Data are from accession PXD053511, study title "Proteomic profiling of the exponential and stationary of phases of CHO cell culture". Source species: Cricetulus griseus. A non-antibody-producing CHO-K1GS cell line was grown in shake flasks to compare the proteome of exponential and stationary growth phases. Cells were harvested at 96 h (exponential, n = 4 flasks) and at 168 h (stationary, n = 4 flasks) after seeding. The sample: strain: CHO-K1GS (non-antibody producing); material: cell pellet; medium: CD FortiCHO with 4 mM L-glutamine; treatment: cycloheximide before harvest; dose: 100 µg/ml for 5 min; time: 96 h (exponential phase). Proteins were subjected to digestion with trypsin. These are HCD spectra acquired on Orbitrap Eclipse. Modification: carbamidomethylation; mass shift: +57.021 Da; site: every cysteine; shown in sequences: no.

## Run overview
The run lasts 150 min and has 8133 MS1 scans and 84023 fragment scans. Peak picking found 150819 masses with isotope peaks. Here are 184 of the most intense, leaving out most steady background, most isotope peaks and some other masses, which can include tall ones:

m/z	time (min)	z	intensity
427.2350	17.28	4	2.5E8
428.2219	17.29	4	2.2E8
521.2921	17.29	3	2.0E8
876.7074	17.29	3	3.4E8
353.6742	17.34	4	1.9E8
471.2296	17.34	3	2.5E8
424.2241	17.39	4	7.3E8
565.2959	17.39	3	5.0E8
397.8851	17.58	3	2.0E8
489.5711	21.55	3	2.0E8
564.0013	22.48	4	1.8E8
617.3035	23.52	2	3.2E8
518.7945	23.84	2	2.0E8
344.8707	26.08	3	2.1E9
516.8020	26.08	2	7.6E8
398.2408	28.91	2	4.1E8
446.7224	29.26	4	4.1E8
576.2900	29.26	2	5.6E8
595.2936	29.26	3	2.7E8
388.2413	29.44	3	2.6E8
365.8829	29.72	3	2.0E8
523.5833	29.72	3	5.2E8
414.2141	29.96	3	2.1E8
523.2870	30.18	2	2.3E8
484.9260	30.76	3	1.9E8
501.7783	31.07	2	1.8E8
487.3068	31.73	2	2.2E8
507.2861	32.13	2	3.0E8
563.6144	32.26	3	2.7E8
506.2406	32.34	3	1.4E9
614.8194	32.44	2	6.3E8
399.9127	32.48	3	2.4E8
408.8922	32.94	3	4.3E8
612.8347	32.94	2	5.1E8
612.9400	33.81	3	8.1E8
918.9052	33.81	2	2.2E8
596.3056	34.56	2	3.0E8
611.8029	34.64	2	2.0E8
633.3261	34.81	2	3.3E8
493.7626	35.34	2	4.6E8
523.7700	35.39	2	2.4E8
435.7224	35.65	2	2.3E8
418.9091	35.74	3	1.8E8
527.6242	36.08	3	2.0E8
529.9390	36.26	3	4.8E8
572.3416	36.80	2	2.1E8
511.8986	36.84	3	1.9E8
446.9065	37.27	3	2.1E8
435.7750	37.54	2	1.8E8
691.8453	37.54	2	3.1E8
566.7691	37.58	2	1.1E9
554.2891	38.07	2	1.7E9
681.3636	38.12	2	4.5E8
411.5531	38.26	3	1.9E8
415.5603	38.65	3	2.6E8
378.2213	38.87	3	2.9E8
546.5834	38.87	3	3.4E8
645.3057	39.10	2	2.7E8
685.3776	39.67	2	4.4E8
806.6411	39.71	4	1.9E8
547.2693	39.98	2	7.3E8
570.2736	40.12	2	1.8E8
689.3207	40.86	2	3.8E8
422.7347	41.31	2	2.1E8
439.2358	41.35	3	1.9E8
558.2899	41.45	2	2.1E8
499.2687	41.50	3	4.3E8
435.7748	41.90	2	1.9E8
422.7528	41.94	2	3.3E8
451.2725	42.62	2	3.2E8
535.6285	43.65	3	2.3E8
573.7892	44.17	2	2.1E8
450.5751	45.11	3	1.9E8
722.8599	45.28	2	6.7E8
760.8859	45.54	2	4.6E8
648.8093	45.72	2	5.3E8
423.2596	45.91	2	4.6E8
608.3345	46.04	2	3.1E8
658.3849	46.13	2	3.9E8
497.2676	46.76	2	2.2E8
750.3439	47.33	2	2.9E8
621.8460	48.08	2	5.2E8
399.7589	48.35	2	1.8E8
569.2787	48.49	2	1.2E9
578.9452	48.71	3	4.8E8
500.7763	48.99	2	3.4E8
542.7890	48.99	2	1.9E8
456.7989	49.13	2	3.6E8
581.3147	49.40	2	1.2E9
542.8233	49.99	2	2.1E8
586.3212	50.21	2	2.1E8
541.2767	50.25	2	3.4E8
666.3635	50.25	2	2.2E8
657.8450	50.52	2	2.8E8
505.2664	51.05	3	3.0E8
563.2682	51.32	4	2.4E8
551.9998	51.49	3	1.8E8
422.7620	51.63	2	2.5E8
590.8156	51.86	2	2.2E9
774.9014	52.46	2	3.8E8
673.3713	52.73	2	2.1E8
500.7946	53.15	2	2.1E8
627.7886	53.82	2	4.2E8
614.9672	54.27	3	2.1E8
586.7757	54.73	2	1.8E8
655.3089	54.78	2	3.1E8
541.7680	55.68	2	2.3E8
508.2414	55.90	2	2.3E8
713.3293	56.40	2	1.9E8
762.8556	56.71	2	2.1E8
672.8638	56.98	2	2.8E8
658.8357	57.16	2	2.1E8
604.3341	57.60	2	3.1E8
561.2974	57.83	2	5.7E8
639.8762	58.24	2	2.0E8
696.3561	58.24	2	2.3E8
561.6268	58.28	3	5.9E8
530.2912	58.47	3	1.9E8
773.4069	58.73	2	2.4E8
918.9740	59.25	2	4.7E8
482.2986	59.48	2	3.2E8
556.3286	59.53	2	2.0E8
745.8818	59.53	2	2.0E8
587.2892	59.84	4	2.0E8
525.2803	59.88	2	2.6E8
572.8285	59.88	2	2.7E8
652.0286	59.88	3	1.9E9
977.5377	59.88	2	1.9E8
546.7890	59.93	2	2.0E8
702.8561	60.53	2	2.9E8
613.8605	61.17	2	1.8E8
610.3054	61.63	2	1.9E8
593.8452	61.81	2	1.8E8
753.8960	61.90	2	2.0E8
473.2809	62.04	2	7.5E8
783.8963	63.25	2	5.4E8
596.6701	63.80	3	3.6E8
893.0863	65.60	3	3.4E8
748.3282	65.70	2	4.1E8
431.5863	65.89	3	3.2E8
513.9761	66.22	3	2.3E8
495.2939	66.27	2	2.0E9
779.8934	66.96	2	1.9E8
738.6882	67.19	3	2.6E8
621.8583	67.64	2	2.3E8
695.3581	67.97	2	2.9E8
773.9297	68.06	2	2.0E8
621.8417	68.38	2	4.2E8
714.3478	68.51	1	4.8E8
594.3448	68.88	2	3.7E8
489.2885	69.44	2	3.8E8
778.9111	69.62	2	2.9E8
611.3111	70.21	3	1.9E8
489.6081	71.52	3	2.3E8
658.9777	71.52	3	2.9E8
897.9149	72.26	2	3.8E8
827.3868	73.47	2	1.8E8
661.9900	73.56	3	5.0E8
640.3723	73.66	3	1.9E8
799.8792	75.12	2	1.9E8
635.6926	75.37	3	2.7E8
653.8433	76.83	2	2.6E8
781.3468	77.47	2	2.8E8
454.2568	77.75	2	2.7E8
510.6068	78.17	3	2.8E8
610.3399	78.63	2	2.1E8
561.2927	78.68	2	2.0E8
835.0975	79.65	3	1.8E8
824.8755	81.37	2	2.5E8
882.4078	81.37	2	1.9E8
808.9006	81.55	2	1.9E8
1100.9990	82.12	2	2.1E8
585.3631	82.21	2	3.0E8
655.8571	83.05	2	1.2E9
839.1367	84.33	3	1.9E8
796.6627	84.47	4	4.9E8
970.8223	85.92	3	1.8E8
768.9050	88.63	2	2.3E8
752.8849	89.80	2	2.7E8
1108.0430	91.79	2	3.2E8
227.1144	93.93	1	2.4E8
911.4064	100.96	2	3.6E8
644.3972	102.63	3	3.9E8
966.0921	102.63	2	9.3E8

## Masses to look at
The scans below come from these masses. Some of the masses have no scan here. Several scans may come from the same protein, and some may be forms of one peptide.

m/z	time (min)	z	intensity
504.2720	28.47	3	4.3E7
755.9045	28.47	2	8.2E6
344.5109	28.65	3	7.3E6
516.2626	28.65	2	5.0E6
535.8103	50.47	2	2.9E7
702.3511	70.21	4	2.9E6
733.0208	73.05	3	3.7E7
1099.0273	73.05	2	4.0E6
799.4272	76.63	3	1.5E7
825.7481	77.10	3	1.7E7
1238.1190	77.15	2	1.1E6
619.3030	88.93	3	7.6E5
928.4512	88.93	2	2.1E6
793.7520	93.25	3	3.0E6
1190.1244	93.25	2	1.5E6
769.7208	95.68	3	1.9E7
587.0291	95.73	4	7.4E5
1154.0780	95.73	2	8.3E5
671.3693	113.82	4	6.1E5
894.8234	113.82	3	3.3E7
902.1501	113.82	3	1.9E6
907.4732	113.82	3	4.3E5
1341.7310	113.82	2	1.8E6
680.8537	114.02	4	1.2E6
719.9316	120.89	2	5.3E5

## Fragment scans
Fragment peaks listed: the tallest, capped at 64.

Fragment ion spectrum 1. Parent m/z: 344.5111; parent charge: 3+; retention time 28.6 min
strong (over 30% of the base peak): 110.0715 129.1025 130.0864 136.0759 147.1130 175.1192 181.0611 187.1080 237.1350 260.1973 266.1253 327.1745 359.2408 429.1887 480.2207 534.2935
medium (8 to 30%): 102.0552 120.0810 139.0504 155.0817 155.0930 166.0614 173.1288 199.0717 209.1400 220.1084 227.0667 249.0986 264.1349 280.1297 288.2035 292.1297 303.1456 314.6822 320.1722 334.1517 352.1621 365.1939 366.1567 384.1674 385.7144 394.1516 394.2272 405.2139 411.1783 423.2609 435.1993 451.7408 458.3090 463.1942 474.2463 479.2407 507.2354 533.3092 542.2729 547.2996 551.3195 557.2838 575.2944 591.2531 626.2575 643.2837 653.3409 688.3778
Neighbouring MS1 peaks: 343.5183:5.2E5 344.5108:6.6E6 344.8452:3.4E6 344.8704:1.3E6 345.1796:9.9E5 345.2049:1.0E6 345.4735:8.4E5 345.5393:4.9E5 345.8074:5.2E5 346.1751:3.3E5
Likeliest peptide: EDVHQYLK, confident, 99%
Peak labels:
- 147.1130: y1
- 260.1973: y2
- 423.2609: y3
- 551.3195: y4
- 688.3778: y5
- 394.2272: y6(2+)
- 451.7408: y7(2+)
- 129.1025: y1-H2O
- 130.0864: y1-NH3
- 533.3092: y4-H2O
- 534.2935: y4-NH3
- 385.7144: y6-NH3(2+)
- 227.0667: b2-H2O
- 463.1942: b4-H2O
- 591.2531: b5-H2O
- 102.0552: a1
- 352.1621: internal-DVH
- 365.1939: internal-VHQ
- 405.2139: internal-QYL
- 429.1887: internal-HQY
- 480.2207: internal-DVHQ
- 542.2729: internal-HQYL
- 110.0715: imm(H)
- 136.0759: imm(Y)
Further peaks fit a co-eluting peptide: YRPGTVALR (3+), giving y1 175.1192, y2 288.2035, b2 320.1722, y3 359.2408, y4 458.3090, b4 474.2463, b5 575.2944

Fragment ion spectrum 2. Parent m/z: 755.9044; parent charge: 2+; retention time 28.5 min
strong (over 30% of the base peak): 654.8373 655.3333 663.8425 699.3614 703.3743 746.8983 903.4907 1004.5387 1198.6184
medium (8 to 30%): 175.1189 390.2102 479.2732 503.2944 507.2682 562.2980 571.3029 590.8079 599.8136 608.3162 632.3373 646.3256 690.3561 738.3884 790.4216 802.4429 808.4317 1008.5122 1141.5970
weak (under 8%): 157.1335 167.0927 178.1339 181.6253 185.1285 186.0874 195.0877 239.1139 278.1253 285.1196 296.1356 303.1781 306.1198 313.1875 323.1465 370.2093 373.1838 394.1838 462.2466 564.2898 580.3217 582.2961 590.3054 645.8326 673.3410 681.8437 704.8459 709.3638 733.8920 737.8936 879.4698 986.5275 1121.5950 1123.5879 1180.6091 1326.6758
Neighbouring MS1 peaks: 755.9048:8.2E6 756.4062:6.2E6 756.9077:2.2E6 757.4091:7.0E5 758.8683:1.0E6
Likeliest peptide: LAQGHTTVAELSQR, confident, 99%
Peak labels:
- 175.1189: y1
- 303.1781: y2
- 390.2102: y3
- 503.2944: y4
- 632.3373: y5
- 703.3743: y6
- 802.4429: y7
- 903.4907: y8
- 1004.5387: y9
- 1141.5970: y10
- 571.3029: y10(2+)
- 1198.6184: y11
- 599.8136: y11(2+)
- 1326.6758: y12
- 663.8425: y12(2+)
- 699.3614: y13(2+)
- 185.1285: b2
- 313.1875: b3
- 370.2093: b4
- 507.2682: b5
- 608.3162: b6
- 709.3638: b7
- 808.4317: b8
- 879.4698: b9
- 1008.5122: b10
- 1121.5950: b11
- 373.1838: y3-NH3
- 986.5275: y9-H2O
- 1123.5879: y10-H2O
- 562.2980: y10-H2O(2+)
- 1180.6091: y11-H2O
- 590.8079: y11-H2O(2+)
- 654.8373: y12-H2O(2+)
- 655.3333: y12-NH3(2+)
- 690.3561: y13-H2O(2+)
- 590.3054: b6-H2O
- 790.4216: b8-H2O
- 157.1335: a2
- 479.2732: a5
- 580.3217: a6
- 746.8983: precursor-H2O(2+)
- 167.0927: internal-GH-CO
- 186.0874: internal-QG
- 195.0877: internal-GH
- 239.1139: internal-HT
- 278.1253: internal-GHT-H2O
- 296.1356: internal-GHT
- 323.1465: internal-QGH
- 394.1838: internal-AQGH

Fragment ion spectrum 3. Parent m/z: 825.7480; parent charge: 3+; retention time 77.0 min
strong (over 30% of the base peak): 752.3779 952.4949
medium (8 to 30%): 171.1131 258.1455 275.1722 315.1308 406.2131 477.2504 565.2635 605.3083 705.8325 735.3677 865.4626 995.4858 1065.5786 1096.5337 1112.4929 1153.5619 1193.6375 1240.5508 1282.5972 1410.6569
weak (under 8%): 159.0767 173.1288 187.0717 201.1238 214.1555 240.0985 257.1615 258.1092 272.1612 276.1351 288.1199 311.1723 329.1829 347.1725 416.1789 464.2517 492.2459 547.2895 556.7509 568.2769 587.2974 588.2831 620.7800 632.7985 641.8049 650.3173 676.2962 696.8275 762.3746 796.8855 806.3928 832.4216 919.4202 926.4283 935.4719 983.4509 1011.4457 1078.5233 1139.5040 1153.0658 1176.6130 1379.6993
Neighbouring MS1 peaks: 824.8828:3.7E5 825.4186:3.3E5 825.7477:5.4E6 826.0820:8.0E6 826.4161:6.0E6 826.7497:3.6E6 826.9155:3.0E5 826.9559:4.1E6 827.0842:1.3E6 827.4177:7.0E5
Likeliest peptide: AVTGYKDPYTGEQISLFQAMQK, confident, 99%
Peak labels:
- 275.1722: y2
- 406.2131: y3
- 477.2504: y4
- 605.3083: y5
- 752.3779: y6
- 865.4626: y7
- 952.4949: y8
- 1065.5786: y9
- 1193.6375: y10
- 1379.6993: y12
- 1153.0658: y20(2+)
- 171.1131: b2
- 272.1612: b3
- 329.1829: b4
- 492.2459: b5
- 735.3677: b7
- 832.4216: b8
- 995.4858: b9
- 1096.5337: b10
- 1153.5619: b11
- 1282.5972: b12
- 641.8049: b12(2+)
- 1410.6569: b13
- 705.8325: b13(2+)
- 762.3746: b14(2+)
- 257.1615: y2-H2O
- 258.1455: y2-NH3
- 588.2831: y5-NH3
- 935.4719: y8-NH3
- 1176.6130: y10-NH3
- 311.1723: b4-H2O
- 1078.5233: b10-H2O
- 568.2769: b11-H2O(2+)
- 632.7985: b12-H2O(2+)
- 696.8275: b13-H2O(2+)
- 796.8855: b15-H2O(2+)
- 464.2517: a5
- 159.0767: internal-TG
- 173.1288: internal-VT-CO
- 187.0717: internal-GE
- 201.1238: internal-VT
- 240.0985: internal-EQ-H2O
- 258.1092: internal-EQ
- 276.1351: internal-FQ
- 288.1199: internal-TGE
- 315.1308: internal-GEQ
- 347.1725: internal-FQA
- 416.1789: internal-TGEQ
- 676.2962: internal-PYTGEQ

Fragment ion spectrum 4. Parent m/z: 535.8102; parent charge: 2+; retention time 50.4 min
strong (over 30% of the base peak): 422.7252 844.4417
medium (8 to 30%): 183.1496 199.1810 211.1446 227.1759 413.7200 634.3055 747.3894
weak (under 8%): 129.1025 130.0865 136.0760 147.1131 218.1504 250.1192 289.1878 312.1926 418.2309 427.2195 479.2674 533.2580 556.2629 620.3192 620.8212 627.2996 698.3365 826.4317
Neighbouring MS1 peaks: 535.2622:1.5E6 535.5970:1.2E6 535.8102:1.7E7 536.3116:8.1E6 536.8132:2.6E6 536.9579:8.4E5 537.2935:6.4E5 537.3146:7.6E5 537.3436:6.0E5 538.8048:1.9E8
Likeliest peptide: LLPLTDEAAK, confident, 99%
Peak labels:
- 147.1131: y1
- 218.1504: y2
- 289.1878: y3
- 418.2309: y4
- 533.2580: y5
- 634.3055: y6
- 747.3894: y7
- 844.4417: y8
- 422.7252: y8(2+)
- 479.2674: y9(2+)
- 227.1759: b2
- 129.1025: y1-H2O
- 130.0865: y1-NH3
- 826.4317: y8-H2O
- 413.7200: y8-H2O(2+)
- 199.1810: a2
- 183.1496: internal-LP-CO
- 211.1446: internal-LP
- 312.1926: internal-PLT
- 427.2195: internal-PLTD
- 556.2629: internal-PLTDE
- 627.2996: internal-PLTDEA

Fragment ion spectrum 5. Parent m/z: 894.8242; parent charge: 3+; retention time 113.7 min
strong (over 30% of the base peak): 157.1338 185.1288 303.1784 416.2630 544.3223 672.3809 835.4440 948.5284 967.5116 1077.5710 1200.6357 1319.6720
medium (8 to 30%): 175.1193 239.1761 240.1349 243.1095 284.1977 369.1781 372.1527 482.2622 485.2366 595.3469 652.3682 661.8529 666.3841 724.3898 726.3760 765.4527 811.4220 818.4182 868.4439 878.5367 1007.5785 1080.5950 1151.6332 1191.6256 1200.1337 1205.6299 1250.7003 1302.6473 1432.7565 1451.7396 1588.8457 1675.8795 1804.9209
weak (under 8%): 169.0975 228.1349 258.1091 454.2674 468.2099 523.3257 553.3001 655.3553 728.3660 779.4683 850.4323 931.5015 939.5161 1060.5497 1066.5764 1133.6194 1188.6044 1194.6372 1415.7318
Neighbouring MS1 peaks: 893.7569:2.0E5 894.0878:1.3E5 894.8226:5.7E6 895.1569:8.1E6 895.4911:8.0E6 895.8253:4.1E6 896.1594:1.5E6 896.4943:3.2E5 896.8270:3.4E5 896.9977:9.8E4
Likeliest peptide: ALVPAAELLESGVINQELYQQLQR, confident, 99%
Peak labels:
- 175.1193: y1
- 303.1784: y2
- 416.2630: y3
- 544.3223: y4
- 672.3809: y5
- 835.4440: y6
- 948.5284: y7
- 1077.5710: y8
- 1205.6299: y9
- 1319.6720: y10
- 1432.7565: y11
- 1588.8457: y13
- 1675.8795: y14
- 1804.9209: y15
- 1200.1337: y21(2+)
- 185.1288: b2
- 284.1977: b3
- 523.3257: b6
- 652.3682: b7
- 765.4527: b8
- 878.5367: b9
- 1007.5785: b10
- 1151.6332: b12
- 1250.7003: b13
- 655.3553: y5-NH3
- 818.4182: y6-NH3
- 931.5015: y7-NH3
- 1060.5497: y8-NH3
- 1188.6044: y9-NH3
- 1302.6473: y10-NH3
- 1415.7318: y11-NH3
- 1191.6256: y21-NH3(2+)
- 1133.6194: b12-H2O
- 157.1338: a2
- 169.0975: internal-PA
- 228.1349: internal-IN
- 240.1349: internal-PAA
- 243.1095: internal-NQ
- 258.1091: internal-QE
- 369.1781: internal-PAAE
- 372.1527: internal-NQE
- 482.2622: internal-PAAEL
- 485.2366: internal-INQE
- 595.3469: internal-PAAELL
- 1200.6357: y21(2+) isotope

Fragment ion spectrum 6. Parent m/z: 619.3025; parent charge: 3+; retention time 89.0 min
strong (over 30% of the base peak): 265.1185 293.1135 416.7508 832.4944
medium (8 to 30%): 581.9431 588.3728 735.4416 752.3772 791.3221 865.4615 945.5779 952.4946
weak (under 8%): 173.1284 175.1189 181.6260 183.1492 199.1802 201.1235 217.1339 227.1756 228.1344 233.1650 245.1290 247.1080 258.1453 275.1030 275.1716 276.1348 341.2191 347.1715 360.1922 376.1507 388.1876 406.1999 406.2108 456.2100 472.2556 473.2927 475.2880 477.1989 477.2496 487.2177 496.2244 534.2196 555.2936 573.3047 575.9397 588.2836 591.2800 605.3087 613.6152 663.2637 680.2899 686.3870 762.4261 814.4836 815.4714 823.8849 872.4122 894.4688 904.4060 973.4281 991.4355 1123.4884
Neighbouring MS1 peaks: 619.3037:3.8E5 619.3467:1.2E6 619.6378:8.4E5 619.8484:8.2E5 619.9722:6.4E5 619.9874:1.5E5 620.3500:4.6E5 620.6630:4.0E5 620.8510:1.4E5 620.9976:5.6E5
Against scan 3, this peptide measures about 619.34 Da lighter. Shared peaks include scan 3's y2, y3, y4, y5, y6, y7 and y8. Shifted by that mass: that scan's b9 to 376.1507 (b3 here), b10 to 477.1989 (b4 here), b11 to 534.2196 (b5 here), b12 to 663.2637 (b6 here), b13 to 791.3221 (b7 here).
Likeliest peptide: DPYTGEQISLFQAMQK, confident, 99%
Peak labels:
- 275.1716: y2
- 406.2108: y3
- 477.2496: y4
- 605.3087: y5
- 752.3772: y6
- 865.4615: y7
- 952.4946: y8
- 376.1507: b3
- 477.1989: b4
- 534.2196: b5
- 663.2637: b6
- 791.3221: b7
- 904.4060: b8
- 991.4355: b9
- 258.1453: y2-NH3
- 588.2836: y5-NH3
- 973.4281: b9-H2O
- 347.1715: internal-FQA
Further peaks fit a co-eluting peptide: EYLPFLNTLK (2+), giving b2 293.1135, b3 406.1999, y4 475.2880, y5 588.3728, y6 735.4416, y7 832.4944, y8 945.5779

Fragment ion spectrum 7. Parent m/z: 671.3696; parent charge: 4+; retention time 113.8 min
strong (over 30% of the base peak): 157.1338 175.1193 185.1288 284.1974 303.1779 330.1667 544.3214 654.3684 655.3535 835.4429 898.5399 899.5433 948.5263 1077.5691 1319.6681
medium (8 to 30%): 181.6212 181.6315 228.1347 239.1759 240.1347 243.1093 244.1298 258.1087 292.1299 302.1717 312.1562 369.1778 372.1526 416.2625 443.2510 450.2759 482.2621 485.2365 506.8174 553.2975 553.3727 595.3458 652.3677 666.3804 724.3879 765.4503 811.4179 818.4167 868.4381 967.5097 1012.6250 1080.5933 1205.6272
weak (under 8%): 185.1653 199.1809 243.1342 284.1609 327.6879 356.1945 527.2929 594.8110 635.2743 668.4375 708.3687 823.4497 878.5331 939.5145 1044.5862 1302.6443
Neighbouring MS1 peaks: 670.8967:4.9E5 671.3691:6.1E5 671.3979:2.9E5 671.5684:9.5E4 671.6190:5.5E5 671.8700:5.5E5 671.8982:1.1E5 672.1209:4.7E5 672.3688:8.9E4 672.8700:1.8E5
The same neutral mass as scan 5, at another charge and at about the same time. The peaks in common include scan 5's y2, y3, y4, y6, y7, y8, y9 and y10.
Likeliest peptide: ALVPAAELLESGVINQELYQQLQR, confident, 99%
Peak labels:
- 175.1193: y1
- 303.1779: y2
- 416.2625: y3
- 544.3214: y4
- 835.4429: y6
- 948.5263: y7
- 1077.5691: y8
- 1205.6272: y9
- 1319.6681: y10
- 185.1288: b2
- 284.1974: b3
- 652.3677: b7
- 765.4503: b8
- 878.5331: b9
- 527.2929: y4-NH3
- 655.3535: y5-NH3
- 818.4167: y6-NH3
- 1302.6443: y10-NH3
- 708.3687: y11-NH3(2+)
- 157.1338: a2
- 228.1347: internal-IN
- 240.1347: internal-PAA
- 243.1093: internal-NQ
- 243.1342: internal-EL
- 244.1298: internal-SGV
- 258.1087: internal-QE
- 292.1299: internal-YQ
- 312.1562: internal-LES-H2O
- 330.1667: internal-LES
- 356.1945: internal-INQ
- 369.1778: internal-PAAE
- 372.1526: internal-NQE
- 443.2510: internal-LLES
- 482.2621: internal-PAAEL
- 485.2365: internal-INQE
- 595.3458: internal-PAAELL

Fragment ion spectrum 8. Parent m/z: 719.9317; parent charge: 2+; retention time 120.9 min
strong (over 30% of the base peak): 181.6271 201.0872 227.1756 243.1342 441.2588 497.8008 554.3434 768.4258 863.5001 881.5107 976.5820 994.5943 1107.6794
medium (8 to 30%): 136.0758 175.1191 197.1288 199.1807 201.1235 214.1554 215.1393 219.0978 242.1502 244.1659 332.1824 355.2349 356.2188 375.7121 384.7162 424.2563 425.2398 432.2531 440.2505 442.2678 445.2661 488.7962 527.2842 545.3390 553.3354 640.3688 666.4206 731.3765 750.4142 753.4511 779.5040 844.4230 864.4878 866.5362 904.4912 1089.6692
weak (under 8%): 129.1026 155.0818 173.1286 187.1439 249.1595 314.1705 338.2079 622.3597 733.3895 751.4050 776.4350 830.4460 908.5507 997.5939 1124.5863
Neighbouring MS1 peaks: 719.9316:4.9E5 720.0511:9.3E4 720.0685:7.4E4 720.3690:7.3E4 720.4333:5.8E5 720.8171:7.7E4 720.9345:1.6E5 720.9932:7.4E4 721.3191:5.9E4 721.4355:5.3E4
Likeliest peptide: QLLSPGTALILLEA, confident, 98%
Peak labels:
- 219.0978: y2
- 332.1824: y3
- 445.2661: y4
- 997.5939: y10
- 242.1502: b2
- 355.2349: b3
- 442.2678: b4
- 768.4258: b8
- 881.5107: b9
- 994.5943: b10
- 1107.6794: b11
- 201.0872: y2-H2O
- 314.1705: y3-H2O
- 338.2079: b3-NH3
- 424.2563: b4-H2O
- 425.2398: b4-NH3
- 750.4142: b8-H2O
- 751.4050: b8-NH3
- 863.5001: b9-H2O
- 864.4878: b9-NH3
- 976.5820: b10-H2O
- 1089.6692: b11-H2O
- 214.1554: a2
- 155.0818: internal-PG
- 173.1286: internal-LS-CO
- 199.1807: internal-LL-CO
- 201.1235: internal-LS
- 215.1393: internal-LE-CO
- 227.1756: internal-LL
- 243.1342: internal-LE
- 356.2188: internal-LLE
- 440.2505: internal-PGTAL
- 553.3354: internal-PGTALI

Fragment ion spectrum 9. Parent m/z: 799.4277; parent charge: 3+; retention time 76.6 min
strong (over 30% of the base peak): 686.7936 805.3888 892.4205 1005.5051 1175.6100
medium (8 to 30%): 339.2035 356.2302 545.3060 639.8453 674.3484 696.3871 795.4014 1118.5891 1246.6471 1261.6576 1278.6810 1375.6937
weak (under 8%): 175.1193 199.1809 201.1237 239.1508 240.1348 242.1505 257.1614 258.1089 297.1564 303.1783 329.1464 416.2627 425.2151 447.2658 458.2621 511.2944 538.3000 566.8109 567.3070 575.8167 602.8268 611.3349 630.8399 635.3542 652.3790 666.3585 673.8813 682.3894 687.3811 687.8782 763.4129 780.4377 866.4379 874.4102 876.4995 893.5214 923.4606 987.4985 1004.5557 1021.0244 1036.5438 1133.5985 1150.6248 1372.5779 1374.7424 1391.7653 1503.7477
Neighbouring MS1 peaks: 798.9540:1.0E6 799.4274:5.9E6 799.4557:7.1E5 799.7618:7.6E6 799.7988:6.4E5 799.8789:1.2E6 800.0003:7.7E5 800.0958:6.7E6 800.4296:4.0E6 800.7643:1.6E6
Likeliest peptide: QKVPAQQLQEAGILSMEELQR, confident, 99%
Peak labels:
- 175.1193: y1
- 303.1783: y2
- 416.2627: y3
- 545.3060: y4
- 674.3484: y5
- 805.3888: y6
- 892.4205: y7
- 1005.5051: y8
- 1118.5891: y9
- 1175.6100: y10
- 1246.6471: y11
- 1375.6937: y12
- 1503.7477: y13
- 1021.0244: y18(2+)
- 257.1614: b2
- 356.2302: b3
- 652.3790: b6
- 780.4377: b7
- 893.5214: b8
- 447.2658: b8(2+)
- 511.2944: b9(2+)
- 1150.6248: b10
- 575.8167: b10(2+)
- 611.3349: b11(2+)
- 1278.6810: b12
- 639.8453: b12(2+)
- 1391.7653: b13
- 696.3871: b13(2+)
- 874.4102: y7-H2O
- 987.4985: y8-H2O
- 239.1508: b2-H2O
- 240.1348: b2-NH3
- 339.2035: b3-NH3
- 635.3542: b6-NH3
- 763.4129: b7-NH3
- 876.4995: b8-NH3
- 1004.5557: b9-NH3
- 1133.5985: b10-NH3
- 566.8109: b10-H2O(2+)
- 567.3070: b10-NH3(2+)
- 602.8268: b11-NH3(2+)
- 1261.6576: b12-NH3
- 630.8399: b12-H2O(2+)
- 1374.7424: b13-NH3
- 687.3811: b13-H2O(2+)
- 687.8782: b13-NH3(2+)
- 201.1237: internal-LS
- 242.1505: internal-QL
- 258.1089: internal-QE
- 297.1564: internal-PAQ
- 329.1464: internal-QEA
- 425.2151: internal-PAQQ
- 538.3000: internal-PAQQL
- 666.3585: internal-PAQQLQ

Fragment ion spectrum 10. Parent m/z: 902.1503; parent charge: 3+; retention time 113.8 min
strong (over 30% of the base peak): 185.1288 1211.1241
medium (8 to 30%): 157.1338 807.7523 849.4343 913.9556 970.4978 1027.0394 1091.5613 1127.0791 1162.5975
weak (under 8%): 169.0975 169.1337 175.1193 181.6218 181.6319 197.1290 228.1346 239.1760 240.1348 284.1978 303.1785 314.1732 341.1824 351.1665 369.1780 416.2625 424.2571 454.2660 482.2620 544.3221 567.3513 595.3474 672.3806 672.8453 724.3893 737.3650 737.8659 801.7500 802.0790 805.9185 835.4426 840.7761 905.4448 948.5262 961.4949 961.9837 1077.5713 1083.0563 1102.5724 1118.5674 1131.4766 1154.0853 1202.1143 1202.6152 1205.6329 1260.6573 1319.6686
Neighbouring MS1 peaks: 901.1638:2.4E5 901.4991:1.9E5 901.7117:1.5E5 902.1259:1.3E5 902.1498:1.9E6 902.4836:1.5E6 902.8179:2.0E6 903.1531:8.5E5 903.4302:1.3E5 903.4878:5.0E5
Likeliest peptide: unknown

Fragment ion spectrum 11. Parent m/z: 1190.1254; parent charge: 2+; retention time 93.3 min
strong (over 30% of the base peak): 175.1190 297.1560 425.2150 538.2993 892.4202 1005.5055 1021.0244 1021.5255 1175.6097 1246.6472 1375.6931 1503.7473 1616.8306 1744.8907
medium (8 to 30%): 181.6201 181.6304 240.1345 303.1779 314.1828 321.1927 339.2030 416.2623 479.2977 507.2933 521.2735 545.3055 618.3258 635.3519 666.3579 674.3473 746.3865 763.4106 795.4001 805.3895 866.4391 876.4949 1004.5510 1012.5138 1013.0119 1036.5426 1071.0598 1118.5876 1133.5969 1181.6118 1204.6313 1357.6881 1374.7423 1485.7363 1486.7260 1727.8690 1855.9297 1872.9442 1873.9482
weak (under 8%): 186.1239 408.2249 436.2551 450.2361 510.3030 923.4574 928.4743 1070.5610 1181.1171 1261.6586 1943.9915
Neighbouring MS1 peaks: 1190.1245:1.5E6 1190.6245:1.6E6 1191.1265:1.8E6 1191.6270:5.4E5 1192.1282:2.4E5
Against scan 9, this peptide measures about 17.03 Da lighter. The peaks in common include that scan's y7, y8, y9, y10, y11, y12, y13 and y18(2+). Shifted by that mass: that scan's b2 to 240.1345, b3 to 339.2030, b6 to 635.3519, b7 to 763.4106, b8 to 876.4949.
Likeliest peptide: (-17.03)-QKVPAQQLQEAGILSMEELQR, confident, 99%
Peak labels:
- 175.1190: y1
- 303.1779: y2
- 416.2623: y3
- 545.3055: y4
- 674.3473: y5
- 805.3895: y6
- 892.4202: y7
- 1005.5055: y8
- 1118.5876: y9
- 1175.6097: y10
- 1246.6472: y11
- 1375.6931: y12
- 1503.7473: y13
- 1616.8306: y14
- 1744.8907: y15
- 1872.9442: y16
- 1943.9915: y17
- 1021.0244: y18(2+)
- 1070.5610: y19(2+)
- 240.1345: b2
- 339.2030: b3
- 436.2551: b4
- 507.2933: b5
- 635.3519: b6
- 763.4106: b7
- 876.4949: b8
- 1004.5510: b9
- 1133.5969: b10
- 1204.6313: b11
- 1261.6586: b12
- 1374.7423: b13
- 1485.7363: y13-H2O
- 1486.7260: y13-NH3
- 1727.8690: y15-NH3
- 1855.9297: y16-NH3
- 928.4743: y16-NH3(2+)
- 1012.5138: y18-NH3(2+)
- 321.1927: b3-H2O
- 618.3258: b6-NH3
- 746.3865: b7-NH3
- 479.2977: a5
- 1181.1171: precursor-H2O(2+)
- 1181.6118: precursor-NH3(2+)
- 297.1560: internal-PAQ
- 425.2150: internal-PAQQ
- 538.2993: internal-PAQQL
- 666.3579: internal-PAQQLQ
- 1013.0119: y18-NH3(2+) isotope
- 1021.5255: y18(2+) isotope
- 1071.0598: y19(2+) isotope
- 1873.9482: y16 isotope

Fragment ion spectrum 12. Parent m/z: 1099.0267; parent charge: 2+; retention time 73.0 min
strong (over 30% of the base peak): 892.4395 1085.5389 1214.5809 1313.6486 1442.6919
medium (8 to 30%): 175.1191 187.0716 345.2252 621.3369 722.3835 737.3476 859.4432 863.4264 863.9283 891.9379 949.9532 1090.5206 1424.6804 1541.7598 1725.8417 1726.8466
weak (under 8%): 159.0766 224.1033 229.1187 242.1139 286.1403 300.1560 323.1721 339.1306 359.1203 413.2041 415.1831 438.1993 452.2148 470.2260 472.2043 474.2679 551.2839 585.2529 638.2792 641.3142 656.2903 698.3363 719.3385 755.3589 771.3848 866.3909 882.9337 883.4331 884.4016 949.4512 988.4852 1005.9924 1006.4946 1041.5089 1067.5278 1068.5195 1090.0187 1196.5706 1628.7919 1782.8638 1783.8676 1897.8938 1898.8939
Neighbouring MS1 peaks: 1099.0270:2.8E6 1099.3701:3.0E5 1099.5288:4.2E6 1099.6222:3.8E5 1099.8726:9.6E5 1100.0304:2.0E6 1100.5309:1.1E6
Likeliest peptide: DALDGPSVEVEPEHTFEGLR, confident, 99%
Peak labels:
- 175.1191: y1
- 345.2252: y3
- 474.2679: y4
- 621.3369: y5
- 722.3835: y6
- 859.4432: y7
- 988.4852: y8
- 1085.5389: y9
- 1214.5809: y10
- 1313.6486: y11
- 1442.6919: y12
- 1541.7598: y13
- 771.3848: y13(2+)
- 1628.7919: y14
- 1725.8417: y15
- 863.4264: y15(2+)
- 1782.8638: y16
- 891.9379: y16(2+)
- 1897.8938: y17
- 949.4512: y17(2+)
- 1005.9924: y18(2+)
- 1041.5089: y19(2+)
- 187.0716: b2
- 300.1560: b3
- 415.1831: b4
- 472.2043: b5
- 656.2903: b7
- 755.3589: b8
- 884.4016: b9
- 1067.5278: y9-H2O
- 1068.5195: y9-NH3
- 1196.5706: y10-H2O
- 1424.6804: y12-H2O
- 882.9337: y16-H2O(2+)
- 638.2792: b7-H2O
- 737.3476: b8-H2O
- 866.3909: b9-H2O
- 159.0766: a2
- 1090.0187: precursor-H2O(2+)
- 1090.5206: precursor-NH3(2+)
- 224.1033: internal-GPS-H2O
- 229.1187: internal-LD
- 242.1139: internal-GPS
- 286.1403: internal-LDG
- 413.2041: internal-PSVE
- 641.3142: internal-PSVEVE
- 863.9283: y15(2+) isotope
- 883.4331: y16-H2O(2+) isotope
- 892.4395: y16(2+) isotope
- 949.9532: y17(2+) isotope
- 1006.4946: y18(2+) isotope
- 1726.8466: y15 isotope
- 1783.8676: y16 isotope
- 1898.8939: y17 isotope

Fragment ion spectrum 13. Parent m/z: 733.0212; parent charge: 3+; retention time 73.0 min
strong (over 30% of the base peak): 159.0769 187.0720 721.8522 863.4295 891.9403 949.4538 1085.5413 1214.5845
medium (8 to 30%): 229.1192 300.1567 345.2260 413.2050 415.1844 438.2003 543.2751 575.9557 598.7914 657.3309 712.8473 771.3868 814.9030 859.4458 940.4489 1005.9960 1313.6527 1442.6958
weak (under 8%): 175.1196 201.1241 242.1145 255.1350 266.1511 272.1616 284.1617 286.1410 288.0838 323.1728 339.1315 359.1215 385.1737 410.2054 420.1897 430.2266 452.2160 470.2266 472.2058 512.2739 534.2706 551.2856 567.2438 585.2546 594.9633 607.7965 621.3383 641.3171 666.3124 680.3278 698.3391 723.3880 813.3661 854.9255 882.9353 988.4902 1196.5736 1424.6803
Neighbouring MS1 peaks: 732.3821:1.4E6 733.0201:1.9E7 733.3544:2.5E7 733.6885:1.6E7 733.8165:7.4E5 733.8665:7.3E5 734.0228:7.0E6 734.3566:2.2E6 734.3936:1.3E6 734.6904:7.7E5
Same neutral mass as scan 12, in a different charge state and at about the same time. Recurring here: scan 12's y10, y11, y12, y13(2+), y15(2+), y16(2+), y17(2+) and y18(2+).
Likeliest peptide: DALDGPSVEVEPEHTFEGLR, confident, 99%
Peak labels:
- 175.1196: y1
- 345.2260: y3
- 621.3383: y5
- 859.4458: y7
- 430.2266: y7(2+)
- 988.4902: y8
- 1085.5413: y9
- 543.2751: y9(2+)
- 1214.5845: y10
- 607.7965: y10(2+)
- 1313.6527: y11
- 657.3309: y11(2+)
- 1442.6958: y12
- 721.8522: y12(2+)
- 771.3868: y13(2+)
- 814.9030: y14(2+)
- 863.4295: y15(2+)
- 891.9403: y16(2+)
- 949.4538: y17(2+)
- 1005.9960: y18(2+)
- 187.0720: b2
- 300.1567: b3
- 415.1844: b4
- 472.2058: b5
- 534.2706: y9-H2O(2+)
- 1196.5736: y10-H2O
- 598.7914: y10-H2O(2+)
- 1424.6803: y12-H2O
- 712.8473: y12-H2O(2+)
- 882.9353: y16-H2O(2+)
- 940.4489: y17-H2O(2+)
- 159.0769: a2
- 272.1616: a3
- 201.1241: internal-LD-CO
- 229.1192: internal-LD
- 242.1145: internal-GPS
- 266.1511: internal-PSV-H2O
- 284.1617: internal-PSV
- 286.1410: internal-LDG
- 413.2050: internal-PSVE
- 512.2739: internal-PSVEV
- 641.3171: internal-PSVEVE

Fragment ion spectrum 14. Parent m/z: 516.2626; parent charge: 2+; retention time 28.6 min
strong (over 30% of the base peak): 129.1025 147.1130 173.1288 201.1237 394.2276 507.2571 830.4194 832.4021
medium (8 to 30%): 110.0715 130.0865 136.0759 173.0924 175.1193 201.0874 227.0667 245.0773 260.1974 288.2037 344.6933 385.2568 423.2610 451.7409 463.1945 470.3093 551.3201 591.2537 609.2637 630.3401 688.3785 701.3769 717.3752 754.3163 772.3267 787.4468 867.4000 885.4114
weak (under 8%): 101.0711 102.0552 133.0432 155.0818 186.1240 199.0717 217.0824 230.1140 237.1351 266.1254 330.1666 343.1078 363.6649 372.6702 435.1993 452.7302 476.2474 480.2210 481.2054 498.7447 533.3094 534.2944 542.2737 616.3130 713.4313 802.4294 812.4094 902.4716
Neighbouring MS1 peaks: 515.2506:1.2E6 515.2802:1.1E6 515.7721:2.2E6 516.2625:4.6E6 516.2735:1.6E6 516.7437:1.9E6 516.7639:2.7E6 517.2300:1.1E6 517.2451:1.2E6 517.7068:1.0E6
Same neutral mass as scan 1, in a different charge state and at about the same time. Recurring here: that scan's y1, y2, y3, y4, y5, y6(2+) and y7(2+).
Likeliest peptide: EDVHQYLK, confident, 99%
Peak labels:
- 147.1130: y1
- 260.1974: y2
- 423.2610: y3
- 551.3201: y4
- 688.3785: y5
- 344.6933: y5(2+)
- 787.4468: y6
- 394.2276: y6(2+)
- 902.4716: y7
- 451.7409: y7(2+)
- 245.0773: b2
- 481.2054: b4
- 609.2637: b5
- 772.3267: b6
- 885.4114: b7
- 129.1025: y1-H2O
- 130.0865: y1-NH3
- 533.3094: y4-H2O
- 534.2944: y4-NH3
- 227.0667: b2-H2O
- 463.1945: b4-H2O
- 591.2537: b5-H2O
- 754.3163: b6-H2O
- 867.4000: b7-H2O
- 102.0552: a1
- 217.0824: a2
- 507.2571: precursor-H2O(2+)
- 237.1351: internal-VH
- 266.1254: internal-HQ
- 480.2210: internal-DVHQ
- 542.2737: internal-HQYL
- 101.0711: imm(Q)
- 110.0715: imm(H)
- 136.0759: imm(Y)
Further peaks fit a co-eluting peptide: TVEACPVVR (2+), giving y1 175.1193, b2 201.1237, b3 330.1666, y4 470.3093, y5 630.3401, y6 701.3769, y7 830.4194

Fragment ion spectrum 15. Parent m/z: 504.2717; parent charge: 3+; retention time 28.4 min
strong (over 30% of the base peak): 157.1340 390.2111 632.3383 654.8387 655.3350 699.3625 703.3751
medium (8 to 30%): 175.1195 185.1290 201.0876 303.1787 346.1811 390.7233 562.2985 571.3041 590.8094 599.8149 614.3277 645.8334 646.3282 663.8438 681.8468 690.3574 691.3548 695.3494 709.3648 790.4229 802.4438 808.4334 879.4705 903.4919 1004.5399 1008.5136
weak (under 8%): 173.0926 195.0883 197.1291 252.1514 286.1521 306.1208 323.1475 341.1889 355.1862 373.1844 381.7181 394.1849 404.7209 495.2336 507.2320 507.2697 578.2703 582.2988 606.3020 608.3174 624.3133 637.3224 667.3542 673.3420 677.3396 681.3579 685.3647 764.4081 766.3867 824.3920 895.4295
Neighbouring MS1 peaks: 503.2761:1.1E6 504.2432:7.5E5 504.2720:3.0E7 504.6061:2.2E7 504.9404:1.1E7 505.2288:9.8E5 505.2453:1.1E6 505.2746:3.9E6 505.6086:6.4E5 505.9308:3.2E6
Same neutral mass as scan 2, at another charge and at about the same time. The peaks in common include that scan's y6, y7, y8, y9, y10(2+), y11(2+), y12(2+) and y13(2+).
Likeliest peptide: LAQGHTTVAELSQR, confident, 99%
Peak labels:
- 175.1195: y1
- 303.1787: y2
- 390.2111: y3
- 252.1514: y4(2+)
- 632.3383: y5
- 703.3751: y6
- 802.4438: y7
- 903.4919: y8
- 1004.5399: y9
- 571.3041: y10(2+)
- 599.8149: y11(2+)
- 663.8438: y12(2+)
- 699.3625: y13(2+)
- 185.1290: b2
- 507.2697: b5
- 608.3174: b6
- 709.3648: b7
- 355.1862: b7(2+)
- 808.4334: b8
- 404.7209: b8(2+)
- 879.4705: b9
- 1008.5136: b10
- 286.1521: y2-NH3
- 373.1844: y3-NH3
- 614.3277: y5-H2O
- 685.3647: y6-H2O
- 562.2985: y10-H2O(2+)
- 590.8094: y11-H2O(2+)
- 654.8387: y12-H2O(2+)
- 655.3350: y12-NH3(2+)
- 690.3574: y13-H2O(2+)
- 691.3548: b7-H2O
- 346.1811: b7-H2O(2+)
- 790.4229: b8-H2O
- 157.1340: a2
- 173.0926: internal-AE-CO
- 195.0883: internal-GH
- 201.0876: internal-AE
- 323.1475: internal-QGH
- 394.1849: internal-AQGH

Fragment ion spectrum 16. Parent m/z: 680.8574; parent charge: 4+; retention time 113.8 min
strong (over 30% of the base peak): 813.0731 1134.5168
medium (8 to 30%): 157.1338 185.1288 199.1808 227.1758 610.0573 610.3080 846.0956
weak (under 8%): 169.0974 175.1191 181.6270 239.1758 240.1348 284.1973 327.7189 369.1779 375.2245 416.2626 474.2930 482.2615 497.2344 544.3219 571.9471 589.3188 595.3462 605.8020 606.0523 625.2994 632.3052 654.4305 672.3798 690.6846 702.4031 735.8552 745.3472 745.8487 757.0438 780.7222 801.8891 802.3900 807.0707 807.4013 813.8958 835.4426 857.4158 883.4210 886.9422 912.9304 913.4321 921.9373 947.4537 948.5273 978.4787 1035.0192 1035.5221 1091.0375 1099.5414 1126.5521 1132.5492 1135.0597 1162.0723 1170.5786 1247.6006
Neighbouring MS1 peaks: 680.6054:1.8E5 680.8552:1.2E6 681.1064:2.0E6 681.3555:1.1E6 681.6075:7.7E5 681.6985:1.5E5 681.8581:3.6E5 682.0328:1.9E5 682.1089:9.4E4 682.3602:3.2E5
Against scan 5, this peptide measures about 37.95 Da heavier. Shared peaks include that scan's b2, b3, y1, y3, y4, y5, y6 and y7.
Likeliest peptide: ALVPAAELLESGVINQELYQQLQR and a potassium ion in place of a proton (+37.956 Da), position not fixed by the fragments, probable, 90%
Peak labels:
- 175.1191: y1
- 416.2626: y3
- 544.3219: y4
- 672.3798: y5
- 835.4426: y6
- 948.5273: y7
- 735.8552: y11(2+)
- 813.8958: y13(2+)
- 857.4158: y14(2+)
- 921.9373: y15(2+)
- 978.4787: y16(2+)
- 1035.0192: y17(2+)
- 1099.5414: y18(2+)
- 1135.0597: y19(2+)
- 1170.5786: y20(2+)
- 610.0573: y21(4+)
- 185.1288: b2
- 284.1973: b3
- 912.9304: y15-H2O(2+)
- 913.4321: y15-NH3(2+)
- 1091.0375: y18-NH3(2+)
- 1126.5521: y19-NH3(2+)
- 1162.0723: y20-NH3(2+)
- 157.1338: a2
- 240.1348: internal-PAA
- 369.1779: internal-PAAE
- 482.2615: internal-PAAEL
- 595.3462: internal-PAAELL
- 610.3080: y21(4+) isotope
- 1035.5221: y17(2+) isotope

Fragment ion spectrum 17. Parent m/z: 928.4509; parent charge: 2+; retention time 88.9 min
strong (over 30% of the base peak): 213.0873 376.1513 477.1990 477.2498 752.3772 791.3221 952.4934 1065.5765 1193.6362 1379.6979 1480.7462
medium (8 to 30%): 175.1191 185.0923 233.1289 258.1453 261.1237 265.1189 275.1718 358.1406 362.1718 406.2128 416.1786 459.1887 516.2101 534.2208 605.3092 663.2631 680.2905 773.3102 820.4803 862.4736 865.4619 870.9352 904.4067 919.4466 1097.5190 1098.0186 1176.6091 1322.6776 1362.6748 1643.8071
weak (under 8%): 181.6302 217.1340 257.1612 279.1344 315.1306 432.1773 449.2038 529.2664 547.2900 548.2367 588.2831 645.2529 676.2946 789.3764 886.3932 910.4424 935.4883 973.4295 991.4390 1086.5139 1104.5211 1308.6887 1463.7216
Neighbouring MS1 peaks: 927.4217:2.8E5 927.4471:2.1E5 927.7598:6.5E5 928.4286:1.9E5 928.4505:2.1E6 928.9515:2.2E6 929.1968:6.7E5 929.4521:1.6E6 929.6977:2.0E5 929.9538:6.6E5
Same neutral mass as scan 6, at another charge and at about the same time. Shared peaks include scan 6's b9, y2, y3, y4, y5, y6, y7 and y8.
Likeliest peptide: DPYTGEQISLFQAMQK, confident, 99%
Peak labels:
- 275.1718: y2
- 406.2128: y3
- 477.2498: y4
- 605.3092: y5
- 752.3772: y6
- 865.4619: y7
- 952.4934: y8
- 1065.5765: y9
- 1193.6362: y10
- 1322.6776: y11
- 1379.6979: y12
- 1480.7462: y13
- 1643.8071: y14
- 870.9352: y15(2+)
- 213.0873: b2
- 376.1513: b3
- 477.1990: b4
- 534.2208: b5
- 663.2631: b6
- 791.3221: b7
- 904.4067: b8
- 991.4390: b9
- 1104.5211: b10
- 257.1612: y2-H2O
- 258.1453: y2-NH3
- 588.2831: y5-NH3
- 1176.6091: y10-NH3
- 1362.6748: y12-NH3
- 1463.7216: y13-NH3
- 358.1406: b3-H2O
- 459.1887: b4-H2O
- 516.2101: b5-H2O
- 645.2529: b6-H2O
- 773.3102: b7-H2O
- 886.3932: b8-H2O
- 973.4295: b9-H2O
- 1086.5139: b10-H2O
- 185.0923: a2
- 449.2038: a4
- 919.4466: precursor-H2O(2+)
- 233.1289: internal-PY-CO
- 261.1237: internal-PY
- 265.1189: internal-YT
- 315.1306: internal-GEQ
- 362.1718: internal-PYT
- 416.1786: internal-TGEQ
- 548.2367: internal-PYTGE
- 676.2946: internal-PYTGEQ

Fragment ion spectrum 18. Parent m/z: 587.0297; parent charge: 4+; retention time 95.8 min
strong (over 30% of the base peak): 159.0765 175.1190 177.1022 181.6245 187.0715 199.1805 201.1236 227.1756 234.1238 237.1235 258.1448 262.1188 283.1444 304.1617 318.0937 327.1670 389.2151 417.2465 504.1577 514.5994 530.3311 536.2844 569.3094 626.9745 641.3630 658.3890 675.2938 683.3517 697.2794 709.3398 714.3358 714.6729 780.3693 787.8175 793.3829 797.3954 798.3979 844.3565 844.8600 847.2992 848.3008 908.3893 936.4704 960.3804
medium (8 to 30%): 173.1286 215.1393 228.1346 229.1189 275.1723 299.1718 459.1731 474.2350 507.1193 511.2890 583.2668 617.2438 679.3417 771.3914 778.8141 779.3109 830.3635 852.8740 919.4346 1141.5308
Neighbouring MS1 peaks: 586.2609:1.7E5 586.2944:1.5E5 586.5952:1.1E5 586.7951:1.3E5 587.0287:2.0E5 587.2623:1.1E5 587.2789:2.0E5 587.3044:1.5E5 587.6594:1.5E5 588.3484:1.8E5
Likeliest peptide: GFFDPNTHENLTYLQLLER, carrying a calcium ion in place of two protons (+37.947 Da) at an undetermined site, possible, 40%
Peak labels:
- 175.1190: y1
- 304.1617: y2
- 417.2465: y3
- 530.3311: y4
- 658.3890: y5
- 714.3358: y17(3+)
- 787.8175: b13(2+)
- 844.3565: b14(2+)
- 908.3893: b15(2+)
- 641.3630: y5-NH3
- 697.2794: b12-H2O(2+)
- 778.8141: b13-H2O(2+)
- 177.1022: a2
- 714.6729: y17(3+) isotope
- 779.3109: b13-H2O(2+) isotope
- 844.8600: b14(2+) isotope

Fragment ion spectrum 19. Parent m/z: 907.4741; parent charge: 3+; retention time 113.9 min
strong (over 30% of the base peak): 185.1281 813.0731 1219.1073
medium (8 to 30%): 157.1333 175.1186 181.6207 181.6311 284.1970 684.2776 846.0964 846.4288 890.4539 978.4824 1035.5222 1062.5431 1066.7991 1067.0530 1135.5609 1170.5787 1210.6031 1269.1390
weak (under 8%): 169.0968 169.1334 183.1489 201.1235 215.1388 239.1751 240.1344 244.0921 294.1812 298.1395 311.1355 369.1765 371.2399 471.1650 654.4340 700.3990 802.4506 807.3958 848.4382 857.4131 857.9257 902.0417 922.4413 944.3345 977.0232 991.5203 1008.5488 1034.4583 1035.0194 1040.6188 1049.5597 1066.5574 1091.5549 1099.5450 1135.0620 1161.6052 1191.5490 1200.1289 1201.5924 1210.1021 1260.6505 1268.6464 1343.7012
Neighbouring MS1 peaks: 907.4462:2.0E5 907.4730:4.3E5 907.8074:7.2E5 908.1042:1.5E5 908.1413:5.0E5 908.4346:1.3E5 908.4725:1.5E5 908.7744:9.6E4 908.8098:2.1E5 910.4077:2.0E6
Likeliest peptide: ALVPAAELLESGVINQELYQQLQR + a potassium ion in place of a proton (+37.956 Da) (site open), unlikely, 30%
Peak labels:
- 175.1186: y1
- 857.4131: y14(2+)
- 978.4824: y16(2+)
- 1035.0194: y17(2+)
- 1099.5450: y18(2+)
- 1135.0620: y19(2+)
- 1170.5787: y20(2+)
- 1219.1073: y21(2+)
- 813.0731: y21(3+)
- 1268.6464: y22(2+)
- 846.0964: y22(3+)
- 185.1281: b2
- 284.1970: b3
- 1210.1021: y21-H2O(2+)
- 1210.6031: y21-NH3(2+)
- 157.1333: a2
- 169.0968: internal-PA
- 240.1344: internal-PAA
- 369.1765: internal-PAAE
- 846.4288: y22(3+) isotope
- 1035.5222: y17(2+) isotope
- 1135.5609: y19(2+) isotope
- 1269.1390: y22(2+) isotope

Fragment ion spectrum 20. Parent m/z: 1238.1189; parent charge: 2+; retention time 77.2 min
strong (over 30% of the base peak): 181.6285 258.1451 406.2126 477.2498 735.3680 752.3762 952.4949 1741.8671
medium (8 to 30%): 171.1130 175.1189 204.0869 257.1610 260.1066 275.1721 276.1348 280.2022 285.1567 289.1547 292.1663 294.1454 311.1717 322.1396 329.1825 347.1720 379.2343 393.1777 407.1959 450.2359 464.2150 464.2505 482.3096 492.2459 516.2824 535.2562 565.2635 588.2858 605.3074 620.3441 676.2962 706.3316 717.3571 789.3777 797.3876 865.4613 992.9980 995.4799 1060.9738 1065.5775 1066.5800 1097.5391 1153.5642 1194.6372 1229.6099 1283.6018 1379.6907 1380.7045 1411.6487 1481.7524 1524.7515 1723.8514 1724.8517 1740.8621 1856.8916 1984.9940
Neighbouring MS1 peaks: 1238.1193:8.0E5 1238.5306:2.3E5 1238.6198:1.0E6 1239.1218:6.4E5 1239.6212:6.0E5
The same neutral mass as scan 3, in a different charge state and at about the same time. The peaks in common include that scan's y3, y4, y5, y6, y7, y8, y9 and y12.
Likeliest peptide: AVTGYKDPYTGEQISLFQAMQK, confident, 99%
Peak labels:
- 275.1721: y2
- 406.2126: y3
- 477.2498: y4
- 605.3074: y5
- 752.3762: y6
- 865.4613: y7
- 952.4949: y8
- 1065.5775: y9
- 1379.6907: y12
- 1740.8621: y15
- 171.1130: b2
- 329.1825: b4
- 492.2459: b5
- 620.3441: b6
- 735.3680: b7
- 995.4799: b9
- 1153.5642: b11
- 1723.8514: b16
- 257.1610: y2-H2O
- 258.1451: y2-NH3
- 588.2858: y5-NH3
- 311.1717: b4-H2O
- 717.3571: b7-H2O
- 464.2505: a5
- 1229.6099: precursor-NH3(2+)
- 260.1066: internal-MQ
- 276.1348: internal-FQ
- 292.1663: internal-YK
- 322.1396: internal-TGY
- 347.1720: internal-FQA
- 407.1959: internal-YKD
- 450.2359: internal-TGYK
- 464.2150: internal-GYKD
- 676.2962: internal-PYTGEQ
- 1066.5800: y9 isotope
- 1380.7045: y12 isotope
- 1724.8517: b16 isotope

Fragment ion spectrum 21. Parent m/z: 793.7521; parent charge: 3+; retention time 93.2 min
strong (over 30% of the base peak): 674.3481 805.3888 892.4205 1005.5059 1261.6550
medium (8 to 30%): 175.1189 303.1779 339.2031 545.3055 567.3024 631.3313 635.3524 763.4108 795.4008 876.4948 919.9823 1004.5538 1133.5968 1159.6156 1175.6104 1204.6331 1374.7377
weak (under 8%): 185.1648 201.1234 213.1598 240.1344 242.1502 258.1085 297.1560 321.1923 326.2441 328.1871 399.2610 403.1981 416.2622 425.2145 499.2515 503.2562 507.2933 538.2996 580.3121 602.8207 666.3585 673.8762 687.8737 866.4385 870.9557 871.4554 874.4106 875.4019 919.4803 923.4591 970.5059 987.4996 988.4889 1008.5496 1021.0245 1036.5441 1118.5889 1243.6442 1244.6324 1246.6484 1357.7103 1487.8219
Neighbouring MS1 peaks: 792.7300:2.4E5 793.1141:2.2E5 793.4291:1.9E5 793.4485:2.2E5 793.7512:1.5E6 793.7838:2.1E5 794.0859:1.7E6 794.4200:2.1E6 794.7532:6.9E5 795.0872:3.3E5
Same neutral mass as scan 11, at another charge and at about the same time. The peaks in common include that scan's y5, y6, y7, y8, y9, y10, y11 and y18(2+).
Likeliest peptide: (-17.03)-QKVPAQQLQEAGILSMEELQR, confident, 99%
Peak labels:
- 175.1189: y1
- 303.1779: y2
- 416.2622: y3
- 545.3055: y4
- 674.3481: y5
- 805.3888: y6
- 403.1981: y6(2+)
- 892.4205: y7
- 1005.5059: y8
- 503.2562: y8(2+)
- 1118.5889: y9
- 1175.6104: y10
- 1246.6484: y11
- 1021.0245: y18(2+)
- 240.1344: b2
- 339.2031: b3
- 507.2933: b5
- 635.3524: b6
- 763.4108: b7
- 876.4948: b8
- 1004.5538: b9
- 1133.5968: b10
- 567.3024: b10(2+)
- 1204.6331: b11
- 602.8207: b11(2+)
- 1261.6550: b12
- 631.3313: b12(2+)
- 1374.7377: b13
- 687.8737: b13(2+)
- 1487.8219: b14
- 874.4106: y7-H2O
- 875.4019: y7-NH3
- 987.4996: y8-H2O
- 321.1923: b3-H2O
- 1243.6442: b12-H2O
- 1244.6324: b12-NH3
- 1357.7103: b13-NH3
- 201.1234: internal-LS
- 242.1502: internal-QL
- 258.1085: internal-QE
- 297.1560: internal-PAQ
- 425.2145: internal-PAQQ
- 499.2515: internal-QLQE
- 538.2996: internal-PAQQL
- 666.3585: internal-PAQQLQ

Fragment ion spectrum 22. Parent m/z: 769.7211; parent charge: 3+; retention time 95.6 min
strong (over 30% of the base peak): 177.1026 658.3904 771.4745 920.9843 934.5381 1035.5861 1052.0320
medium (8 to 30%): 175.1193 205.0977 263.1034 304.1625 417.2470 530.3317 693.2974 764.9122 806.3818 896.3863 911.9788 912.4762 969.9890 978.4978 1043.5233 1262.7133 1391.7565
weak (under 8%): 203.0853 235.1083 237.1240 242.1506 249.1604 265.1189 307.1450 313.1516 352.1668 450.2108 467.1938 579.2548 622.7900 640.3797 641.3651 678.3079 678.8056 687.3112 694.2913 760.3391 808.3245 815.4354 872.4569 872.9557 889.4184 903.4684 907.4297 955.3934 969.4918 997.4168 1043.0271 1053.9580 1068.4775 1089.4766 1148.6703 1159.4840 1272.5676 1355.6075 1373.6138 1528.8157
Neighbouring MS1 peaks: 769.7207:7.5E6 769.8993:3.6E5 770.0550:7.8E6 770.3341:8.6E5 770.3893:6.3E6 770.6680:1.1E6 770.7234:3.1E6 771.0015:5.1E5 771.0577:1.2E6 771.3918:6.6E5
Likeliest peptide: GFFDPNTHENLTYLQLLER, confident, 99%
Peak labels:
- 175.1193: y1
- 304.1625: y2
- 417.2470: y3
- 530.3317: y4
- 658.3904: y5
- 771.4745: y6
- 934.5381: y7
- 1035.5861: y8
- 1148.6703: y9
- 1262.7133: y10
- 1391.7565: y11
- 1528.8157: y12
- 764.9122: y12(2+)
- 815.4354: y13(2+)
- 872.4569: y14(2+)
- 920.9843: y15(2+)
- 978.4978: y16(2+)
- 1052.0320: y17(2+)
- 205.0977: b2
- 352.1668: b3
- 467.1938: b4
- 1159.4840: b10
- 1272.5676: b11
- 1373.6138: b12
- 687.3112: b12(2+)
- 889.4184: b15(2+)
- 640.3797: y5-H2O
- 641.3651: y5-NH3
- 911.9788: y15-H2O(2+)
- 912.4762: y15-NH3(2+)
- 969.4918: y16-H2O(2+)
- 969.9890: y16-NH3(2+)
- 1043.0271: y17-H2O(2+)
- 1043.5233: y17-NH3(2+)
- 1355.6075: b12-H2O
- 678.3079: b12-H2O(2+)
- 177.1026: a2
- 235.1083: internal-FD-CO
- 237.1240: internal-TY-CO
- 242.1506: internal-LQ
- 263.1034: internal-FD
- 265.1189: internal-TY
- 313.1516: internal-PNT
- 450.2108: internal-PNTH
- 579.2548: internal-PNTHE
- 693.2974: internal-PNTHEN
- 678.8056: b12-H2O(2+) isotope
- 872.9557: y14(2+) isotope

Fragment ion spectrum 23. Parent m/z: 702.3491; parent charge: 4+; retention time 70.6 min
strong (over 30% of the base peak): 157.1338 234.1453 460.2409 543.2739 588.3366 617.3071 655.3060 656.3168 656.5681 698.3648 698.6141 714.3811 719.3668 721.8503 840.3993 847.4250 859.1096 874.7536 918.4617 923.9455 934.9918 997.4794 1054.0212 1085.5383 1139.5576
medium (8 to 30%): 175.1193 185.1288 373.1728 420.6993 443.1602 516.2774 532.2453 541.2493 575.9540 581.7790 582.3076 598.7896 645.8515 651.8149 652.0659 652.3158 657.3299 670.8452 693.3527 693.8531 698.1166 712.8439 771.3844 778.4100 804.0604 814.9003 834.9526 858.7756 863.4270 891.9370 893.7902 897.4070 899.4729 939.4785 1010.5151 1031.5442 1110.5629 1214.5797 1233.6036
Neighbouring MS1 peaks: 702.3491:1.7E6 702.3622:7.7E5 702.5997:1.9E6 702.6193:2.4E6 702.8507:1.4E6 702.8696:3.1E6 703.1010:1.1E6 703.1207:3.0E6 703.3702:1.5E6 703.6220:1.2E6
Against scan 13, this peptide measures about 609.33 Da heavier. Recurring here: scan 13's y9(2+), y10, y11(2+), y12(2+), y13(2+), y14(2+), y15(2+) and y16(2+).
Likeliest peptide: ALPN(+0.98)GRDALDGPSVEVEPEHTFEGLR, likely, 65%; ALPNGR(+0.98)DALDGPSVEVEPEHTFEGLR, unlikely, 20%
Peak labels under the best match:
- 175.1193: y1
- 1085.5383: y9
- 543.2739: y9(2+)
- 1214.5797: y10
- 657.3299: y11(2+)
- 721.8503: y12(2+)
- 771.3844: y13(2+)
- 814.9003: y14(2+)
- 863.4270: y15(2+)
- 575.9540: y15(3+)
- 891.9370: y16(2+)
- 804.0604: y22(3+)
- 874.7536: y24(3+)
- 656.3168: y24(4+)
- 185.1288: b2
- 840.3993: b24(3+)
- 598.7896: y10-H2O(2+)
- 712.8439: y12-H2O(2+)
- 997.4794: y18-NH3(2+)
- 157.1338: a2
- 656.5681: y24(4+) isotope

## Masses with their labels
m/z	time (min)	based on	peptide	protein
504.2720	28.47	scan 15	LAQGHTTVAELSQR	Plectin (A0A8C2MMF7)
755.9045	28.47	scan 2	LAQGHTTVAELSQR	Plectin (A0A8C2MMF7)
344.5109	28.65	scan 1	EDVHQYLK	Plectin (A0A8C2MMF7)
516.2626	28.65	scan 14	EDVHQYLK	Plectin (A0A8C2MMF7)
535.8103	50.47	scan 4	LLPLTDEAAK	Plectin (A0A8C2MMF7)
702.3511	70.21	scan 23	ALPN(+0.98)GRDALDGPSVEVEPEHTFEGLR (uncertain)	Plectin (A0A8C2MMF7), if the peptide is right
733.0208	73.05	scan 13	DALDGPSVEVEPEHTFEGLR	Plectin (A0A8C2MMF7)
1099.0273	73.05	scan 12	DALDGPSVEVEPEHTFEGLR	Plectin (A0A8C2MMF7)
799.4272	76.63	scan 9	QKVPAQQLQEAGILSMEELQR	Plectin (A0A8C2MMF7)
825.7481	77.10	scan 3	AVTGYKDPYTGEQISLFQAMQK	Plectin (A0A8C2MMF7)
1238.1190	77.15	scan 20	AVTGYKDPYTGEQISLFQAMQK	Plectin (A0A8C2MMF7)
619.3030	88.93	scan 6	DPYTGEQISLFQAMQK	Plectin (A0A8C2MMF7)
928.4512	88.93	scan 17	DPYTGEQISLFQAMQK	Plectin (A0A8C2MMF7)
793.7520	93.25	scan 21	(-17.03)-QKVPAQQLQEAGILSMEELQR	Plectin (A0A8C2MMF7)
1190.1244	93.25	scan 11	(-17.03)-QKVPAQQLQEAGILSMEELQR	Plectin (A0A8C2MMF7)
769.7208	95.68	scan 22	GFFDPNTHENLTYLQLLER	Plectin (A0A8C2MMF7)
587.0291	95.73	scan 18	GFFDPNTHENLTYLQLLER with a calcium ion in place of two protons (+37.947 Da); the site is not settled (only a guess)	Plectin (A0A8C2MMF7), if the peptide is right
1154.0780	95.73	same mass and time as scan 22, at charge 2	GFFDPNTHENLTYLQLLER	Plectin (A0A8C2MMF7)
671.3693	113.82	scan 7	ALVPAAELLESGVINQELYQQLQR	Plectin (A0A8C2MMF7)
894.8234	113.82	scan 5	ALVPAAELLESGVINQELYQQLQR	Plectin (A0A8C2MMF7)
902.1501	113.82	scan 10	unknown	-
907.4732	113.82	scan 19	ALVPAAELLESGVINQELYQQLQR with a potassium ion in place of a proton (+37.956 Da); the site is not settled (only a guess)	Plectin (A0A8C2MMF7), if the peptide is right
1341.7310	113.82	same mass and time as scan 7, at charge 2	ALVPAAELLESGVINQELYQQLQR	Plectin (A0A8C2MMF7)
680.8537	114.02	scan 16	ALVPAAELLESGVINQELYQQLQR plus a potassium ion in place of a proton (+37.956 Da), site not determined	Plectin (A0A8C2MMF7)
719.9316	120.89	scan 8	QLLSPGTALILLEA	Plectin (A0A8C2MMF7)

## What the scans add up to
- Scans 1, 2, 3, 4, 5, 6, 7, 8, 9, 11, 12, 13, 14, 15, 16, 17, 20, 21 and 22: 10 peptides of Plectin (LOC113834516, A0A8C2MMF7). These scans cover residues 2776-2838, 2864-2877, 2918-2939, 2997-3015, 3026-3035 and 3124-3147 of its 4692 residues. Scans 18, 19 and 23 may belong here too.